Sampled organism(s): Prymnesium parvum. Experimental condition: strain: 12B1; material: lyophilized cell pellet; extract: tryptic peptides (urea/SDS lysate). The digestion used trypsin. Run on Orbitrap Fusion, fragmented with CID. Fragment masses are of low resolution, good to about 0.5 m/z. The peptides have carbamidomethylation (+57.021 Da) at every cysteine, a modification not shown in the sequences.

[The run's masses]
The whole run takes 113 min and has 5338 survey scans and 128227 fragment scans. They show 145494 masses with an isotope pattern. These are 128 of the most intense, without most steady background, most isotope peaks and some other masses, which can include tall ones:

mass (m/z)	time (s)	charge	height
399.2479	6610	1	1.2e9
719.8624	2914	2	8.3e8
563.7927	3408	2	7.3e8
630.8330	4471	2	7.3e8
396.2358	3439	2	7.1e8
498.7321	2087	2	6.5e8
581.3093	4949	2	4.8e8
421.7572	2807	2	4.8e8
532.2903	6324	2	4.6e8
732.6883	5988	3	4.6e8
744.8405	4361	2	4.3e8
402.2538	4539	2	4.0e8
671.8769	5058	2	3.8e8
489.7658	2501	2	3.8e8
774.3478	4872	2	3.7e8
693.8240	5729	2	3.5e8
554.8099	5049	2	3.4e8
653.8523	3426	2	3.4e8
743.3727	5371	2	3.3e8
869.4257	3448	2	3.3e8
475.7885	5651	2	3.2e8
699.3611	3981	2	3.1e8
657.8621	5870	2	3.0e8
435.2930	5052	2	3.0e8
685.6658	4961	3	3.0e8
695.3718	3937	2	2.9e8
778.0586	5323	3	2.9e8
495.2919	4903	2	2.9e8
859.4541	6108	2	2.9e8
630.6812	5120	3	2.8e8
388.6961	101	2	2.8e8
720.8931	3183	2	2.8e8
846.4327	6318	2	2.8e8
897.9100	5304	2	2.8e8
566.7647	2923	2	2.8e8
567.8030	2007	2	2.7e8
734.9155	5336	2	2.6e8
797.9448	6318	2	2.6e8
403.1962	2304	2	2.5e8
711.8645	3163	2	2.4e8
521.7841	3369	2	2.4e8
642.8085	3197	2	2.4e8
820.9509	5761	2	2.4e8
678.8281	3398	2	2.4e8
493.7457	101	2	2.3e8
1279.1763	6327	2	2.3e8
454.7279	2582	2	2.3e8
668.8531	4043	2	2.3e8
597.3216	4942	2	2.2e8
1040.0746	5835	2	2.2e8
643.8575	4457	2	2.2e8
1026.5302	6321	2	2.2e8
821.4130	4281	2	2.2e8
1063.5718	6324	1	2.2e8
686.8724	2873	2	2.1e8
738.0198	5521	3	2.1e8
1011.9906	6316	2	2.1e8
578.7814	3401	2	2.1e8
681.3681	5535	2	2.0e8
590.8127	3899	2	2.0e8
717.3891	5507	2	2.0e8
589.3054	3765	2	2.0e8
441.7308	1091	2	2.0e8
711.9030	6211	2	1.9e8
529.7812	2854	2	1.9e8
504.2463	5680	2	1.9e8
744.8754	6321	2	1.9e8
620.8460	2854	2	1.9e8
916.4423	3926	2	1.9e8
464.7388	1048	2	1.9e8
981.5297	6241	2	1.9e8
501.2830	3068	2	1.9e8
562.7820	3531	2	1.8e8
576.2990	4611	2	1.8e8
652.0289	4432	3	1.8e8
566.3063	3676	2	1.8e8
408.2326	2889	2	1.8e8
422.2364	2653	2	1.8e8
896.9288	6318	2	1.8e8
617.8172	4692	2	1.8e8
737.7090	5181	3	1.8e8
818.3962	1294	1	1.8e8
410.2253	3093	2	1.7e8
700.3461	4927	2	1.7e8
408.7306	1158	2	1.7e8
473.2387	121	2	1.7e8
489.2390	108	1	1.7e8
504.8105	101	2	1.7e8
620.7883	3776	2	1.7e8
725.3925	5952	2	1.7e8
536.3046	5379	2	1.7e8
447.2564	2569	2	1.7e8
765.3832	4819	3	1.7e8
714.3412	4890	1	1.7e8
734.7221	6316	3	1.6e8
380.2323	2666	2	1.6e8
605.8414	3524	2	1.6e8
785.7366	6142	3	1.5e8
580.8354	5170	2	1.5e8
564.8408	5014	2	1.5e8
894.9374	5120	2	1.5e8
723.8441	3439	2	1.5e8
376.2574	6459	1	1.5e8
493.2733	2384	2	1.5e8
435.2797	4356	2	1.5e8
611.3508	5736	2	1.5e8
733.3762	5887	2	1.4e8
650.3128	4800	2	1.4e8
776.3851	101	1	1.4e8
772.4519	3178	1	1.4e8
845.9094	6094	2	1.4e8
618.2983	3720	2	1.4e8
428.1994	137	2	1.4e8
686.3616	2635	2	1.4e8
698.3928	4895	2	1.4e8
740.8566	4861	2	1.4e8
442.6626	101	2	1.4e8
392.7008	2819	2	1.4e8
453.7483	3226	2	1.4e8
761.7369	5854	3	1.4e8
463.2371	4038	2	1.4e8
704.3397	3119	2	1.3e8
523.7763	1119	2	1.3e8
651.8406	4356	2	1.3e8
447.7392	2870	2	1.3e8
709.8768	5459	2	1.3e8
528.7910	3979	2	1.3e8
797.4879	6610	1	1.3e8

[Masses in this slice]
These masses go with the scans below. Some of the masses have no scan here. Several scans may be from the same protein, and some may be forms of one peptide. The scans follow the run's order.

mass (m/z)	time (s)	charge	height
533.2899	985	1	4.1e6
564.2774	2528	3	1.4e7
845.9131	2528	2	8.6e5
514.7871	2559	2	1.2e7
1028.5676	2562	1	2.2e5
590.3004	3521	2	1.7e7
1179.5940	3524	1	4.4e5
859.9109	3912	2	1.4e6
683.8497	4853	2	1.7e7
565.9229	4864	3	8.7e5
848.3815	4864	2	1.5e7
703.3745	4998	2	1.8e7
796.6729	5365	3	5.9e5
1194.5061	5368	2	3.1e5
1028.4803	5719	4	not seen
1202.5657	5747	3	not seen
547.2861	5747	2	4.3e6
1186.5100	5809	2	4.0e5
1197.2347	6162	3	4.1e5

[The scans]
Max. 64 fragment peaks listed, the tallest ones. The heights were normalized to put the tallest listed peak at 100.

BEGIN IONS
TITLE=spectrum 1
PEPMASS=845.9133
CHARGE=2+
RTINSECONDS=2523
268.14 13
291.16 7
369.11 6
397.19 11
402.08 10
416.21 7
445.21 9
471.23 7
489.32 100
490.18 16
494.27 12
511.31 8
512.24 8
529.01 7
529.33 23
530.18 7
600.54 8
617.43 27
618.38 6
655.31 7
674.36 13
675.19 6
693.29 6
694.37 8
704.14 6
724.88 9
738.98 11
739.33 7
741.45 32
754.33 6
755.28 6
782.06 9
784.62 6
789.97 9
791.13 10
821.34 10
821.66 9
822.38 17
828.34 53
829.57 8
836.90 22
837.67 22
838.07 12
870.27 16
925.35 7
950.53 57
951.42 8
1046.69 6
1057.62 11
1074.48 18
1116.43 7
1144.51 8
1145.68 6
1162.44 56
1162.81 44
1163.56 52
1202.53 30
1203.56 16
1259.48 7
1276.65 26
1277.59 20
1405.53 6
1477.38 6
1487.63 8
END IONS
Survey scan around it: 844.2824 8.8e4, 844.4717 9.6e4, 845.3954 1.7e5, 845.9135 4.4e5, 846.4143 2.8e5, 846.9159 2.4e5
Potential peptides: {"ITAENPDEGFKPTSGK": "99%"}
Peak labels: b3-H2O at 268.14; y3 at 291.16; b4-H2O at 397.19; y5-H2O at 471.23; y5 at 489.32; y5 M+1 at 490.18; b5-H2O at 511.31; b5 at 529.33; b5 M+1 at 530.18; y6 at 617.43; y6 M+1 at 618.38; y13-H2O^2+ at 694.37; y14^2+ at 738.98; b7 at 741.45; y8 at 821.66; parent-H2O^2+ at 836.90; y9 at 950.53; y9 M+1 at 951.42; b10 at 1074.48; y11-H2O at 1144.51; y11 at 1162.44; b11 at 1202.53; b11 M+1 at 1203.56; y12 at 1276.65; y12 M+1 at 1277.59; b14 at 1487.63

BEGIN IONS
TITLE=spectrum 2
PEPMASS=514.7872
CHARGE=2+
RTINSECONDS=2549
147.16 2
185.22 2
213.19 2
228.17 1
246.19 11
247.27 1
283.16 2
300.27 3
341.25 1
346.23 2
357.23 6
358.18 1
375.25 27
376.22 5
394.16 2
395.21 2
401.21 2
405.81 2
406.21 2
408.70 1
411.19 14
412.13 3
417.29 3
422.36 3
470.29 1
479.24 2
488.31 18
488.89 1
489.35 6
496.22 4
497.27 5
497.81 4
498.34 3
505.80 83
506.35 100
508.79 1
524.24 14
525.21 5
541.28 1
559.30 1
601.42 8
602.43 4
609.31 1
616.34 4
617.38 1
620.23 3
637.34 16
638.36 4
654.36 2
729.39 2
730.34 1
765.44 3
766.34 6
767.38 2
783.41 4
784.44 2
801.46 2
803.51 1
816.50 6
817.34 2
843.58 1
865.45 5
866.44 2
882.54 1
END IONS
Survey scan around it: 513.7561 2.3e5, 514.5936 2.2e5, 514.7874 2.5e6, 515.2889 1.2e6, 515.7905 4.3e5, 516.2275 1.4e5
Potential peptides: {"QGNQLIEVK": "99%"}
Peak labels: y2 at 246.19; b3 at 300.27; y3-H2O at 357.23; y3 at 375.25; y3 M+1 at 376.22; b4-NH3 at 411.19; b4-NH3 M+1 at 412.13; y7^2+ at 422.36; y4 at 488.31; parent-H2O^2+ at 505.80; b5-NH3 at 524.24; b5-NH3 M+1 at 525.21; y5 at 601.42; y5 M+1 at 602.43; b6-NH3 at 637.34; b6-NH3 M+1 at 638.36; b6 at 654.36; b7-H2O at 765.44; b7-NH3 at 766.34; b7-NH3 M+1 at 767.38; b7 at 783.41; b7 M+1 at 784.44; b8-NH3 at 865.45; b8-NH3 M+1 at 866.44

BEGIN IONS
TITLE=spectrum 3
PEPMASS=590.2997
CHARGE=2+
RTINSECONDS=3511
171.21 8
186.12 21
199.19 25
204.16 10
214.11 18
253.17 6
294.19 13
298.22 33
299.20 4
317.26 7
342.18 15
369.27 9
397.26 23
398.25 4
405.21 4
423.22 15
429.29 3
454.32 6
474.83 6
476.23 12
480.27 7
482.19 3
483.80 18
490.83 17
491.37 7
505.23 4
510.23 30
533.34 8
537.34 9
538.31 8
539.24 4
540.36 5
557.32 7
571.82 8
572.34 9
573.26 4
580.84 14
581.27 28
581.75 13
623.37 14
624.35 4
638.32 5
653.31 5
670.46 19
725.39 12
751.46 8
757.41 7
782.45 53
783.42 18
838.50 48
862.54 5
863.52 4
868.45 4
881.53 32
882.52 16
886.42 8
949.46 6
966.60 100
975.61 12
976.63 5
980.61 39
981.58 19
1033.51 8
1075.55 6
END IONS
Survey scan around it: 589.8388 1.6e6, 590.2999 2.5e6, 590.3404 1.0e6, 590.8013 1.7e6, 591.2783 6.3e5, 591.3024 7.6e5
Potential peptides: {"NVQSQISEFK": "99%"}
Peak labels: a2 at 186.12; b2 at 214.11; y2 at 294.19; b3 at 342.18; y3-H2O at 405.21; y3 at 423.22; b4 at 429.29; y8^2+ at 483.80; y4 at 510.23; y9^2+ at 533.34; b5-NH3 at 540.36; b5 at 557.32; parent-H2O^2+ at 581.27; y5 at 623.37; y5 M+1 at 624.35; b6-NH3 at 653.31; b6 at 670.46; y6 at 751.46; b7 at 757.41; y7 at 838.50; b8-H2O at 868.45; b8 at 886.42; y8-NH3 at 949.46; y8 at 966.60; b9 at 1033.51

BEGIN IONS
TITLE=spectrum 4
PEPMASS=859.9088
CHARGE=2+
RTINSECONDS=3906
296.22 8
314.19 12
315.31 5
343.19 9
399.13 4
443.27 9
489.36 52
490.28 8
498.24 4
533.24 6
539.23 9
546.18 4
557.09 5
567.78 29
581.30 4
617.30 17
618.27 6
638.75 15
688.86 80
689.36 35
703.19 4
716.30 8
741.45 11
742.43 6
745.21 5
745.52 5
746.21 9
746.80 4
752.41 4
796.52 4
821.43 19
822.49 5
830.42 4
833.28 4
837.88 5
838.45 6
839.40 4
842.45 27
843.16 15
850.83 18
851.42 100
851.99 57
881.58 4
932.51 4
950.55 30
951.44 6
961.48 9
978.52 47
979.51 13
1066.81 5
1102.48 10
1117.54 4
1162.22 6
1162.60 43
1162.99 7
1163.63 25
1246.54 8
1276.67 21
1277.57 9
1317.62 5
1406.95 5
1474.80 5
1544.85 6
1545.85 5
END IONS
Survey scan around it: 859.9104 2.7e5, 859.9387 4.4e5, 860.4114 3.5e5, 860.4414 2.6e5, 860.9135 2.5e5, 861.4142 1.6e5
Against scan 1, this peptide measures about 27.99 Da heavier. Recurring here: scan 1's y5, y6, y8, y9, y11 and y12. Shifted by that mass: that scan's b10 to 1102.48.
Potential peptides: {"[Formyl]-ITAENPDEGFKPTSGK": "85%", "anything else": "15%"}
Peak labels: b3-H2O at 296.22; b3 at 314.19; b4 at 443.27; y5 at 489.36; y5 M+1 at 490.28; y10^2+ at 533.24; b5-H2O at 539.23; y6 at 617.30; y6 M+1 at 618.27; y12^2+ at 638.75; a7 at 741.45; b7-NH3 at 752.41; y8 at 821.43; y8 M+1 at 822.49; parent-H2O^2+ at 850.83; y9-H2O at 932.51; y9 at 950.55; y9 M+1 at 951.44; b10 at 1102.48; y11 at 1162.60; y12 at 1276.67; y12 M+1 at 1277.57

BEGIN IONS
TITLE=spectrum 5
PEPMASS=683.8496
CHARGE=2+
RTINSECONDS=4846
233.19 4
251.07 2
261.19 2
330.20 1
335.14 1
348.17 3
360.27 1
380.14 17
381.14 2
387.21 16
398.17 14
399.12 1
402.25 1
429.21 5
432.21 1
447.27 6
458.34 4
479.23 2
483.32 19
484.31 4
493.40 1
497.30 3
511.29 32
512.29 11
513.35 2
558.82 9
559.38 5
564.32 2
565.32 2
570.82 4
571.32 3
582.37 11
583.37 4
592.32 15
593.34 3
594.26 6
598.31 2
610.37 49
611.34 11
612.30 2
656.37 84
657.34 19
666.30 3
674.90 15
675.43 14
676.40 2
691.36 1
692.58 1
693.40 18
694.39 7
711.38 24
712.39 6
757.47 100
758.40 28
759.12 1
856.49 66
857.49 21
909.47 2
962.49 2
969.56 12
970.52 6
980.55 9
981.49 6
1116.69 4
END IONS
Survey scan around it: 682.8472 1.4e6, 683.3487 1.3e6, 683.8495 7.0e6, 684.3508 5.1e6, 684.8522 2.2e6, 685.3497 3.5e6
Potential peptides: {"YSFIVTPTAPDR": "99%"}
Peak labels: b2-H2O at 233.19; b3-H2O at 380.14; b3-H2O M+1 at 381.14; y3 at 387.21; b3 at 398.17; b3 M+1 at 399.12; y4 at 458.34; a4 at 483.32; b4 at 511.29; b4 M+1 at 512.29; y10^2+ at 558.82; y5 at 559.38; a5 at 582.37; b5-H2O at 592.32; b5-H2O M+1 at 593.34; b5 at 610.37; b5 M+1 at 611.34; y6 at 656.37; y6 M+1 at 657.34; parent-H2O^2+ at 674.90; b6-H2O at 693.40; b6 at 711.38; b6 M+1 at 712.39; y7 at 757.47; y7 M+1 at 758.40; y8 at 856.49; y8 M+1 at 857.49; b8 at 909.47; b9-H2O at 962.49; y9 at 969.56; y9 M+1 at 970.52; b9 at 980.55; b9 M+1 at 981.49; y10 at 1116.69

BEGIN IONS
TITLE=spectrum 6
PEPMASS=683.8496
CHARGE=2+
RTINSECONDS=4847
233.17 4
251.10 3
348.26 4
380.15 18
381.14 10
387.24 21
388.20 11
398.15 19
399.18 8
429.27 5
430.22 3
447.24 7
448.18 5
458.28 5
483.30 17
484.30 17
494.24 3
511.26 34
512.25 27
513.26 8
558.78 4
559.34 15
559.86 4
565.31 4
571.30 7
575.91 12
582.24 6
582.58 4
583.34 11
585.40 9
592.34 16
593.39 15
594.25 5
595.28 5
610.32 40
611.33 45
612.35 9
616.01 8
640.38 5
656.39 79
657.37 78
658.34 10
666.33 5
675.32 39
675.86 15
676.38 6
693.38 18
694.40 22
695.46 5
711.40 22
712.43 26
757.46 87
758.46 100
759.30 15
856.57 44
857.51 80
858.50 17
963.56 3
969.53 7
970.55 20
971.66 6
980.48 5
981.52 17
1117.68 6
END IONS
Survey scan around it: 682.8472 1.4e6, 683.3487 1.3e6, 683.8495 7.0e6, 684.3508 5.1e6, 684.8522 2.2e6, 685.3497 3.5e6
Same precursor as scan 5 and at about the same time. The peaks in common include that scan's y3, y4, y5, y6, y7, y8, y9 and y10^2+.
Potential peptides: {"YSFIVTPTAPDR": "99%"}
Peak labels: b2-H2O at 233.17; b2 at 251.10; b3-H2O at 380.15; y3 at 387.24; b3 at 398.15; y4 at 458.28; a4 at 483.30; b4-NH3 at 494.24; b4 at 511.26; y10^2+ at 558.78; y5 at 559.34; b5-H2O at 592.34; b5 at 610.32; y6 at 656.39; parent-H2O^2+ at 675.32; b6-H2O at 693.38; b6 at 711.40; y7 at 757.46; y8 at 856.57; b9-NH3 at 963.56; y9 at 969.53; b9 at 980.48

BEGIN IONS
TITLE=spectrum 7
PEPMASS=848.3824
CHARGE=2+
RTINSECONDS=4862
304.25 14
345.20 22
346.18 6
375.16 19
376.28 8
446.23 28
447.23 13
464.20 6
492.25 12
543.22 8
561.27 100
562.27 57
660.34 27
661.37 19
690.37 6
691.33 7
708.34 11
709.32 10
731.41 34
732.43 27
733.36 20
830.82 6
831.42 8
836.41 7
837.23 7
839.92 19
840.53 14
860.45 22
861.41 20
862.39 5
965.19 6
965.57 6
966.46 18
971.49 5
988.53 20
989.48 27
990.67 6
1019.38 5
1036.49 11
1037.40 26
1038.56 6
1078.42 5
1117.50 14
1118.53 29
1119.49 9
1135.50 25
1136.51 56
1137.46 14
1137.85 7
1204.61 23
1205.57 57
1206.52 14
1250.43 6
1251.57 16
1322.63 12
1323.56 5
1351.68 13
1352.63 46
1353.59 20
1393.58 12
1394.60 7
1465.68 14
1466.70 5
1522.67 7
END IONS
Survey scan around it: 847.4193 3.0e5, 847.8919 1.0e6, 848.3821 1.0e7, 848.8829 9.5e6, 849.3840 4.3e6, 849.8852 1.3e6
Potential peptides: {"ACIFSEQEAVDAAER": "99%"}
Peak labels: y2 at 304.25; b3 at 345.20; y3 at 375.16; y4 at 446.23; a4 at 464.20; b4 at 492.25; y5-H2O at 543.22; y5 at 561.27; y6 at 660.34; b6-H2O at 690.37; b6-NH3 at 691.33; b6 at 708.34; y7 at 731.41; b7 at 836.41; y8 at 860.45; b8 at 965.57; y9-NH3 at 971.49; y9 at 988.53; b9-NH3 at 1019.38; b9 at 1036.49; y10 at 1117.50; b10-NH3 at 1118.53; b10-NH3 M+1 at 1119.49; b10 at 1135.50; y11 at 1204.61; b11 at 1250.43; y12 at 1351.68

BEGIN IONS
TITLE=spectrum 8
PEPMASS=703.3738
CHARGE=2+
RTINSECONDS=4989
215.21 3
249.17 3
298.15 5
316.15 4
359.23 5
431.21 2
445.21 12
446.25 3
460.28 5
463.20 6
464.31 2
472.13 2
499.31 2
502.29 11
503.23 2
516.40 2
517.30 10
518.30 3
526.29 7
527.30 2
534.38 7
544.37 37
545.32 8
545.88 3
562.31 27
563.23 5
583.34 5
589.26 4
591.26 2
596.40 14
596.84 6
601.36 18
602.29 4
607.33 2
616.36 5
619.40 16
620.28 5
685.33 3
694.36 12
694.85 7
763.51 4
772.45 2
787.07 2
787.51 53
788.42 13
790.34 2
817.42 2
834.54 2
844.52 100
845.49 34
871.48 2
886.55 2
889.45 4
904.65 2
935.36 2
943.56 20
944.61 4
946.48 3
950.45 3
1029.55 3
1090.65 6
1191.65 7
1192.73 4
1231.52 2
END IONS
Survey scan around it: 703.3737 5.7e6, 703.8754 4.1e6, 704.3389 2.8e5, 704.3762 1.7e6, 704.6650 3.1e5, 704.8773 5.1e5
Potential peptides: {"TITFVGPTSPVMR": "99%"}
Peak labels: b2 at 215.21; b3-H2O at 298.15; b3 at 316.15; b4-H2O at 445.21; b4 at 463.20; b4 M+1 at 464.31; y4 at 502.29; y4 M+1 at 503.23; a5 at 534.38; b5-H2O at 544.37; b5-H2O M+1 at 545.32; y10^2+ at 545.88; b5 at 562.31; b5 M+1 at 563.23; y5 at 589.26; y11^2+ at 596.40; b6-H2O at 601.36; b6-H2O M+1 at 602.29; b6 at 619.40; b6 M+1 at 620.28; parent-H2O^2+ at 694.36; y7 at 787.51; y7 M+1 at 788.42; b8 at 817.42; y8 at 844.52; y8 M+1 at 845.49; b9-H2O at 886.55; y9 at 943.56; y9 M+1 at 944.61; y10 at 1090.65; y11 at 1191.65; y11 M+1 at 1192.73

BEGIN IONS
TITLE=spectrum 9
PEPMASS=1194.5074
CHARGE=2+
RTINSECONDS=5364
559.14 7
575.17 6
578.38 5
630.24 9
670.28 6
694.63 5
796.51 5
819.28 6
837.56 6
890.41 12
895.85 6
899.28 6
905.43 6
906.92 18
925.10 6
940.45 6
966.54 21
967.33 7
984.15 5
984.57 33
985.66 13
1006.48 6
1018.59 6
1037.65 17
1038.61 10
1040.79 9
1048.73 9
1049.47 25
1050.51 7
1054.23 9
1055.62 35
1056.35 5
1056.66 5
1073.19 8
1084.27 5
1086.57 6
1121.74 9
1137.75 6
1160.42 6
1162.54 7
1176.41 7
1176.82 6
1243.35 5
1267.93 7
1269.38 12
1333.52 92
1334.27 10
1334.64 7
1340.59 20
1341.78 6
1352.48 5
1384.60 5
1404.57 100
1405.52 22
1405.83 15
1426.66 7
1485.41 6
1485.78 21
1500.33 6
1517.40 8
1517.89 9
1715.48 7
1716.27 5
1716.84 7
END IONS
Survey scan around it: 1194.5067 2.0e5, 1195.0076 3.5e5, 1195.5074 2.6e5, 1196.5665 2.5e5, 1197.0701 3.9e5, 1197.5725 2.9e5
Potential peptides: {"IFEEGPPTIAPDDTFCEM[Oxidation]M[Oxidation]R": "90%"}
Peak labels: y6 at 905.43; y15^2+ at 906.92; b9-H2O at 966.54; b9 at 984.57; b9 M+1 at 985.66; y7 at 1006.48; b10-H2O at 1037.65; b10-H2O M+1 at 1038.61; b10 at 1055.62; y10 at 1333.52; y11 at 1404.57; y11 M+1 at 1405.52

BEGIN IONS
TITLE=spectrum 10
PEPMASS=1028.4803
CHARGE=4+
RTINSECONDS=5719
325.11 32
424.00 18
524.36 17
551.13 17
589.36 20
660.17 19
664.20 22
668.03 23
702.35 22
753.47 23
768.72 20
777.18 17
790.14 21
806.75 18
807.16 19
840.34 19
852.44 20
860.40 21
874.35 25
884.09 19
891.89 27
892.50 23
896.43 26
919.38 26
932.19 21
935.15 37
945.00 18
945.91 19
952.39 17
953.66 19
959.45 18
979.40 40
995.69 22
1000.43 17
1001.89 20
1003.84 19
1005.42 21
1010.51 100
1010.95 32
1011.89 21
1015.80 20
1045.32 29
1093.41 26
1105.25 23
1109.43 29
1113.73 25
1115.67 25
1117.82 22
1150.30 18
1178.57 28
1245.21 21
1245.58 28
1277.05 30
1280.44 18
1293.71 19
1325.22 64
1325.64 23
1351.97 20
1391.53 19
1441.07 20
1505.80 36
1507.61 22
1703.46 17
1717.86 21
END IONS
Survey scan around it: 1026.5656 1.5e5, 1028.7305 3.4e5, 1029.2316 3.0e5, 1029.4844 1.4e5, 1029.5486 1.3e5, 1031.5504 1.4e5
Potential peptides: {"IGANLMAQTAGVSTM[Oxidation]PWNGDGMTATLDKDGNVPQKDFDK": "30%", "IGANLM[Oxidation]AQTAGVSTMPWNGDGMTATLDKDGNVPQKDFDK": "30%", "anything else": "40%"}
The peaks do not settle the modification site.
Peak labels for the first candidate: y4 at 524.36; y13^2+ at 753.47; y7-NH3 or y15^2+ at 860.40; y24^3+ at 884.09; y8-NH3 or b19^2+ at 959.45; y27^3+ at 995.69; b11-H2O at 1010.51; b21^2+ at 1045.32; y11-NH3 at 1245.58; y23^2+ at 1277.05; y24^2+ at 1325.22; y13 at 1505.80; a17 at 1717.86

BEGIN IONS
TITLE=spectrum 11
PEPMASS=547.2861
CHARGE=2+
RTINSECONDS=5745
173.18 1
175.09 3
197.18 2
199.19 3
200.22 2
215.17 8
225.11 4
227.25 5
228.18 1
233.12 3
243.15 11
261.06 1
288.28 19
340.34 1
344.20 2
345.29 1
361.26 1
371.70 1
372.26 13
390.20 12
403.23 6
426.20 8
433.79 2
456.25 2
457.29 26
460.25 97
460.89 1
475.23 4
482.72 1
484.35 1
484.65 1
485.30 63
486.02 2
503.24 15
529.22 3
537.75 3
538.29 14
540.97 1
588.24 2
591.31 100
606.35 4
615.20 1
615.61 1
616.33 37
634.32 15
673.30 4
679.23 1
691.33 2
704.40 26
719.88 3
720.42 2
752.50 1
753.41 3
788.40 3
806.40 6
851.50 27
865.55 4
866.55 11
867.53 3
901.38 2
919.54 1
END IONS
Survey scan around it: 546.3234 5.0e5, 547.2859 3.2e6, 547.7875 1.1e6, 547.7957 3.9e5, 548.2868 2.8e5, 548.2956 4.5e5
Potential peptides: {"ELFIMGDIR": "99%"}
Peak labels: y1 at 175.09; a2 at 215.17; b2-H2O at 225.11; b2 at 243.15; y2 at 288.28; b3-H2O at 372.26; b3 at 390.20; y3 at 403.23; y7^2+ at 426.20; y4 at 460.25; a4 at 475.23; b4-H2O at 485.30; b4 at 503.24; parent-H2O^2+ at 538.29; y5 at 591.31; a5 at 606.35; b5-H2O at 616.33; b5 at 634.32; b6-H2O at 673.30; y6 at 704.40; b7-H2O at 788.40; b7 at 806.40; y7 at 851.50; b8-H2O at 901.38

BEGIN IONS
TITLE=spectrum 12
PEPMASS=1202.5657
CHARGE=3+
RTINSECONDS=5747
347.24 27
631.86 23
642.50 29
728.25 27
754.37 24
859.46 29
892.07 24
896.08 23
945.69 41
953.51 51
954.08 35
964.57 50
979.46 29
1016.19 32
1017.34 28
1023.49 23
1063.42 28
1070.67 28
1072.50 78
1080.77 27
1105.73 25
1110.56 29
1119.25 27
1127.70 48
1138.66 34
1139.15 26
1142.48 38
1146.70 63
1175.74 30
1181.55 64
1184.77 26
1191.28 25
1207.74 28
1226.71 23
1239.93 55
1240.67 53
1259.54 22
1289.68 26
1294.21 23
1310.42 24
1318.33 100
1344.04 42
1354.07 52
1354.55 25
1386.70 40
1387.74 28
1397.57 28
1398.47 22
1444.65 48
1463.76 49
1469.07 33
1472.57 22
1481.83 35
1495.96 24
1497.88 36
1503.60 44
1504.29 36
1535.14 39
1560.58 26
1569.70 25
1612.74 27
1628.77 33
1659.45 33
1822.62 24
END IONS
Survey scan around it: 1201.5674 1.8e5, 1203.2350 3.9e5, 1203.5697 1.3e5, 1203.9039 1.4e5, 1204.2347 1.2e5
Potential peptides: {"IGANLMAQTAGVSTM[Oxidation]PWNGDGMTATLDKDGNVPQK": "90%"}
Peak labels: y6 at 642.50; b10-H2O at 953.51; y28^3+ at 979.46; y20^2+ at 1072.50; b22^2+ or b12-NH3 at 1110.56; b12 at 1127.70; y23^2+ at 1239.93; y24^2+ at 1289.68; y25^2+ at 1318.33; y26^2+ at 1354.07; y13 at 1386.70; y13 M+1 at 1387.74; b15-H2O at 1444.65; y29^2+ at 1503.60; y30^2+ at 1569.70

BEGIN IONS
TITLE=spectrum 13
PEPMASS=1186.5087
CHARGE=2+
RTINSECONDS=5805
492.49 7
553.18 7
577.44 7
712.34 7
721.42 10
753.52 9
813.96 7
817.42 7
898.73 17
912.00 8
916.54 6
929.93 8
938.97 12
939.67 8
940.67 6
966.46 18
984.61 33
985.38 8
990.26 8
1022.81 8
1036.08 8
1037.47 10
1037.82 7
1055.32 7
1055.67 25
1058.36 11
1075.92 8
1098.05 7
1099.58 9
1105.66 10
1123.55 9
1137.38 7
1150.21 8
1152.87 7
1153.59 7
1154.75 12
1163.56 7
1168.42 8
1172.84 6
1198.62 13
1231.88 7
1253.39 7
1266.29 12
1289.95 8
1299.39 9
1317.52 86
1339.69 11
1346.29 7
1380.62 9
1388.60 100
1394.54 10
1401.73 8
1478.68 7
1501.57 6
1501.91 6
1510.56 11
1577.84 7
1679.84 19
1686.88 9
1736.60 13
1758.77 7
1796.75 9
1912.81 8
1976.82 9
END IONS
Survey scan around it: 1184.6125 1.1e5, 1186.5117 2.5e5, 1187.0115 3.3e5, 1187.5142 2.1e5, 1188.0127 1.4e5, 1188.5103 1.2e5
Potential peptides: {"IFEEGPPTIAPDDTFCEM[Oxidation]MR": "45%", "IFEEGPPTIAPDDTFCEMM[Oxidation]R": "45%"}
The peaks do not settle the modification site.
Peak labels for the first candidate: b9-H2O at 966.46; b9 at 984.61; y7 at 990.26; b10-H2O at 1037.47; b10 at 1055.67; y8 at 1105.66; b11 at 1152.87; y10 at 1317.52; y11 at 1388.60; y12 at 1501.57; y15 at 1796.75

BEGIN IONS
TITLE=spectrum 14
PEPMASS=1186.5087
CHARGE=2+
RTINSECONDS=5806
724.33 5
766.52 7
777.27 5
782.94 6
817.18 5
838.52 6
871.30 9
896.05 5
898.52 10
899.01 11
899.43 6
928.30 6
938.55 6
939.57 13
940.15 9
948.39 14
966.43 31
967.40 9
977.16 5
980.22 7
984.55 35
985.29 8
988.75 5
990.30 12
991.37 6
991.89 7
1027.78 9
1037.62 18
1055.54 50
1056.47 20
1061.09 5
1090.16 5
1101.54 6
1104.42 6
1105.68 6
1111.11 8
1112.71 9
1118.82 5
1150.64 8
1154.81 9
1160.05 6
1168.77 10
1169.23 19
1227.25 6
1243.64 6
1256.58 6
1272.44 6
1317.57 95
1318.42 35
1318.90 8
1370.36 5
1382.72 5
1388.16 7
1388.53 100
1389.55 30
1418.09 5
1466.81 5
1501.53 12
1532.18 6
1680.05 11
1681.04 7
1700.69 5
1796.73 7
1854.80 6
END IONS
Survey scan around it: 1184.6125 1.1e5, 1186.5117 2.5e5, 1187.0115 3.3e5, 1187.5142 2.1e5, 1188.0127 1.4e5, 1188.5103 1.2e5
Potential peptides: {"IFEEGPPTIAPDDTFCEM[Oxidation]MR": "45%", "IFEEGPPTIAPDDTFCEMM[Oxidation]R": "40%"}
The peaks do not settle the modification site.
Peak labels for the first candidate: y5-H2O at 724.33; b8 or y6-H2O at 871.30; y15^2+ at 899.01; b9-H2O at 966.43; b9-H2O M+1 at 967.40; b9 at 984.55; y7 at 990.30; y7 M+1 at 991.37; y17^2+ at 991.89; b10-H2O at 1037.62; b10 at 1055.54; b10 M+1 at 1056.47; y10 at 1317.57; y10 M+1 at 1318.42; b13 at 1382.72; y11 at 1388.53; y11 M+1 at 1389.55; y12 at 1501.53; y15 at 1796.73

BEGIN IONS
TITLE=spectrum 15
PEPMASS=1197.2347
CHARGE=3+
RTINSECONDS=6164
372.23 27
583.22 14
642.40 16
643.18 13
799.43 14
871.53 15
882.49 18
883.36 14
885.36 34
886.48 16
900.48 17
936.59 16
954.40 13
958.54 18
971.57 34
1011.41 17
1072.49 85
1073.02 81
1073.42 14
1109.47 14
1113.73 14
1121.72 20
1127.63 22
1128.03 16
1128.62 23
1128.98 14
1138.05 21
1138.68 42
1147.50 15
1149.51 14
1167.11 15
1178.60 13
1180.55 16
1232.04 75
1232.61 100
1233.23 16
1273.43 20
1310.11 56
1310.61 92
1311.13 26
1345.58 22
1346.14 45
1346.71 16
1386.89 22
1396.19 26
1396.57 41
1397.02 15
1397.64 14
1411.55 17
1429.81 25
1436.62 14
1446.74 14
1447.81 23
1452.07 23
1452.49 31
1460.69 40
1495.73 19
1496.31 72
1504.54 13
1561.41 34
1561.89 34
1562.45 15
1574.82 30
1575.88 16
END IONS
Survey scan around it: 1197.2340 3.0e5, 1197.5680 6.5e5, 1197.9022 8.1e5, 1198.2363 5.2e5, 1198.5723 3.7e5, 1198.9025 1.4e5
Relative to scan 12, the neutral mass is about 15.99 Da lighter. Recurring here: scan 12's b12, y6, y13 and y20^2+. Moved by the same mass, divided by the ion's charge: that scan's y23^2+ to 1232.04, y25^2+ to 1310.61, y26^2+ to 1345.58, y29^2+ to 1495.73, y30^2+ to 1561.41.
Potential peptides: {"IGANLMAQTAGVSTMPWNGDGMTATLDKDGNVPQK": "90%"}
Peak labels: y3 at 372.23; y17^3+ or b6-NH3 at 583.22; y6 at 642.40; b8 at 799.43; b9-H2O at 882.49; y8 at 885.36; y8 M+1 at 886.48; b9 at 900.48; b10-NH3 at 954.40; b10 at 971.57; y20^2+ at 1072.49; y10 at 1113.73; b12 at 1127.63; y21^2+ at 1138.05; y23^2+ at 1232.04; y25^2+ at 1310.61; y26^2+ at 1345.58; y13 at 1386.89; y27^2+ at 1396.57; b15 at 1446.74; y29^2+ at 1495.73; y30^2+ at 1561.41; y15 at 1574.82; y15 M+1 at 1575.88

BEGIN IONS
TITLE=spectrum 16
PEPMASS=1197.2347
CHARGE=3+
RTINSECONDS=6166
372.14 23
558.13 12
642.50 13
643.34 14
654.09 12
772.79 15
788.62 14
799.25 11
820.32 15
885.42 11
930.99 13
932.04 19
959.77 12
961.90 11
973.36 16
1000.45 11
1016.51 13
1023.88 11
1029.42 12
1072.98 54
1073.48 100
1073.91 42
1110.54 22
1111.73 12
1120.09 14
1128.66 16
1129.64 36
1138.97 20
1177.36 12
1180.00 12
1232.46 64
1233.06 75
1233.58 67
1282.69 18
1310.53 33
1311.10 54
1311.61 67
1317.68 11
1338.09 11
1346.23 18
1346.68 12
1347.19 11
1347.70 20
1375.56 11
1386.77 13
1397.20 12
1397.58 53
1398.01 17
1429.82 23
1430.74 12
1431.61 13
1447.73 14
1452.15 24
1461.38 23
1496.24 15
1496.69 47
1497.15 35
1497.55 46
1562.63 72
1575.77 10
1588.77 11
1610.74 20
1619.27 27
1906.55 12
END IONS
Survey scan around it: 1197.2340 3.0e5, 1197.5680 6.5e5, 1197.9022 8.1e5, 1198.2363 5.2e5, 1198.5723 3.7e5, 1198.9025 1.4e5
The same precursor as scan 15 and at about the same time. The peaks in common include that scan's b8, y3, y6, y8, y13, y20^2+, y23^2+ and y25^2+.
Potential peptides: {"IGANLMAQTAGVSTMPWNGDGMTATLDKDGNVPQK": "90%"}
Peak labels: y3 at 372.14; y6 at 642.50; y12^2+ or a7 at 643.34; b8 at 799.25; y8 at 885.42; y18^2+ at 930.99; y9 at 1000.45; y19^2+ at 1023.88; y20^2+ at 1072.98; b12-NH3 at 1110.54; b12-NH3 M+1 at 1111.73; y23^2+ at 1232.46; y25^2+ at 1310.53; y13 at 1386.77; b15-NH3 at 1429.82; b15-NH3 M+1 at 1430.74

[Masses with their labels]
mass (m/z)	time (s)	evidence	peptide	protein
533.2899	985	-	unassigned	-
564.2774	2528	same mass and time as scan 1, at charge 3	ITAENPDEGFKPTSGK	Acetyl-CoA carboxylase (A0AB34IBJ9)
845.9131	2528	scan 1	ITAENPDEGFKPTSGK	Acetyl-CoA carboxylase (A0AB34IBJ9)
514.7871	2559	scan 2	QGNQLIEVK	Acetyl-CoA carboxylase (A0AB34IBJ9)
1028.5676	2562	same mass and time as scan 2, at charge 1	QGNQLIEVK	Acetyl-CoA carboxylase (A0AB34IBJ9)
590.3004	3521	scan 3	NVQSQISEFK	Acetyl-CoA carboxylase (A0AB34IBJ9)
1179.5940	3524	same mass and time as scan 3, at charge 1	NVQSQISEFK	Acetyl-CoA carboxylase (A0AB34IBJ9)
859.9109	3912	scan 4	[Formyl]-ITAENPDEGFKPTSGK	Acetyl-CoA carboxylase (A0AB34IBJ9)
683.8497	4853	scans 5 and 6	YSFIVTPTAPDR	Acetyl-CoA carboxylase (A0AB34IBJ9)
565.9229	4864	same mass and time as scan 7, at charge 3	ACIFSEQEAVDAAER	Acetyl-CoA carboxylase (A0AB34IBJ9)
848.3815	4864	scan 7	ACIFSEQEAVDAAER	Acetyl-CoA carboxylase (A0AB34IBJ9)
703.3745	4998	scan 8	TITFVGPTSPVMR	Acetyl-CoA carboxylase (A0AB34IBJ9)
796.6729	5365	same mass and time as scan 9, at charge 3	IFEEGPPTIAPDDTFCEM[Oxidation]M[Oxidation]R	Acetyl-CoA carboxylase (A0AB34IBJ9)
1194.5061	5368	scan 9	IFEEGPPTIAPDDTFCEM[Oxidation]M[Oxidation]R	Acetyl-CoA carboxylase (A0AB34IBJ9)
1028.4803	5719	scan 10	IGANLMAQTAGVSTM[Oxidation]PWNGDGMTATLDKDGNVPQKDFDK (only a guess)	Acetyl-CoA carboxylase (A0AB34IBJ9), if the peptide is right
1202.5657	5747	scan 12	IGANLMAQTAGVSTM[Oxidation]PWNGDGMTATLDKDGNVPQK	Acetyl-CoA carboxylase (A0AB34IBJ9)
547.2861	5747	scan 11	ELFIMGDIR	Acetyl-CoA carboxylase (A0AB34IBJ9)
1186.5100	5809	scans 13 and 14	IFEEGPPTIAPDDTFCEM[Oxidation]MR (site uncertain)	Acetyl-CoA carboxylase (A0AB34IBJ9)
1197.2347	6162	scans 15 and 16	IGANLMAQTAGVSTMPWNGDGMTATLDKDGNVPQK	Acetyl-CoA carboxylase (A0AB34IBJ9)

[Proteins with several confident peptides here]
- Scans 1, 2, 3, 4, 5, 6, 7, 8, 9, 11, 12, 13, 14, 15 and 16: 9 peptides of Acetyl-CoA carboxylase (AB1Y20_014521, A0AB34IBJ9). These scans cover residues 198-210, 216-250, 255-269, 353-372, 477-492, 547-555, 610-619, 649-660 and 665-673 of its 2184 residues. Scan 10 may belong here too.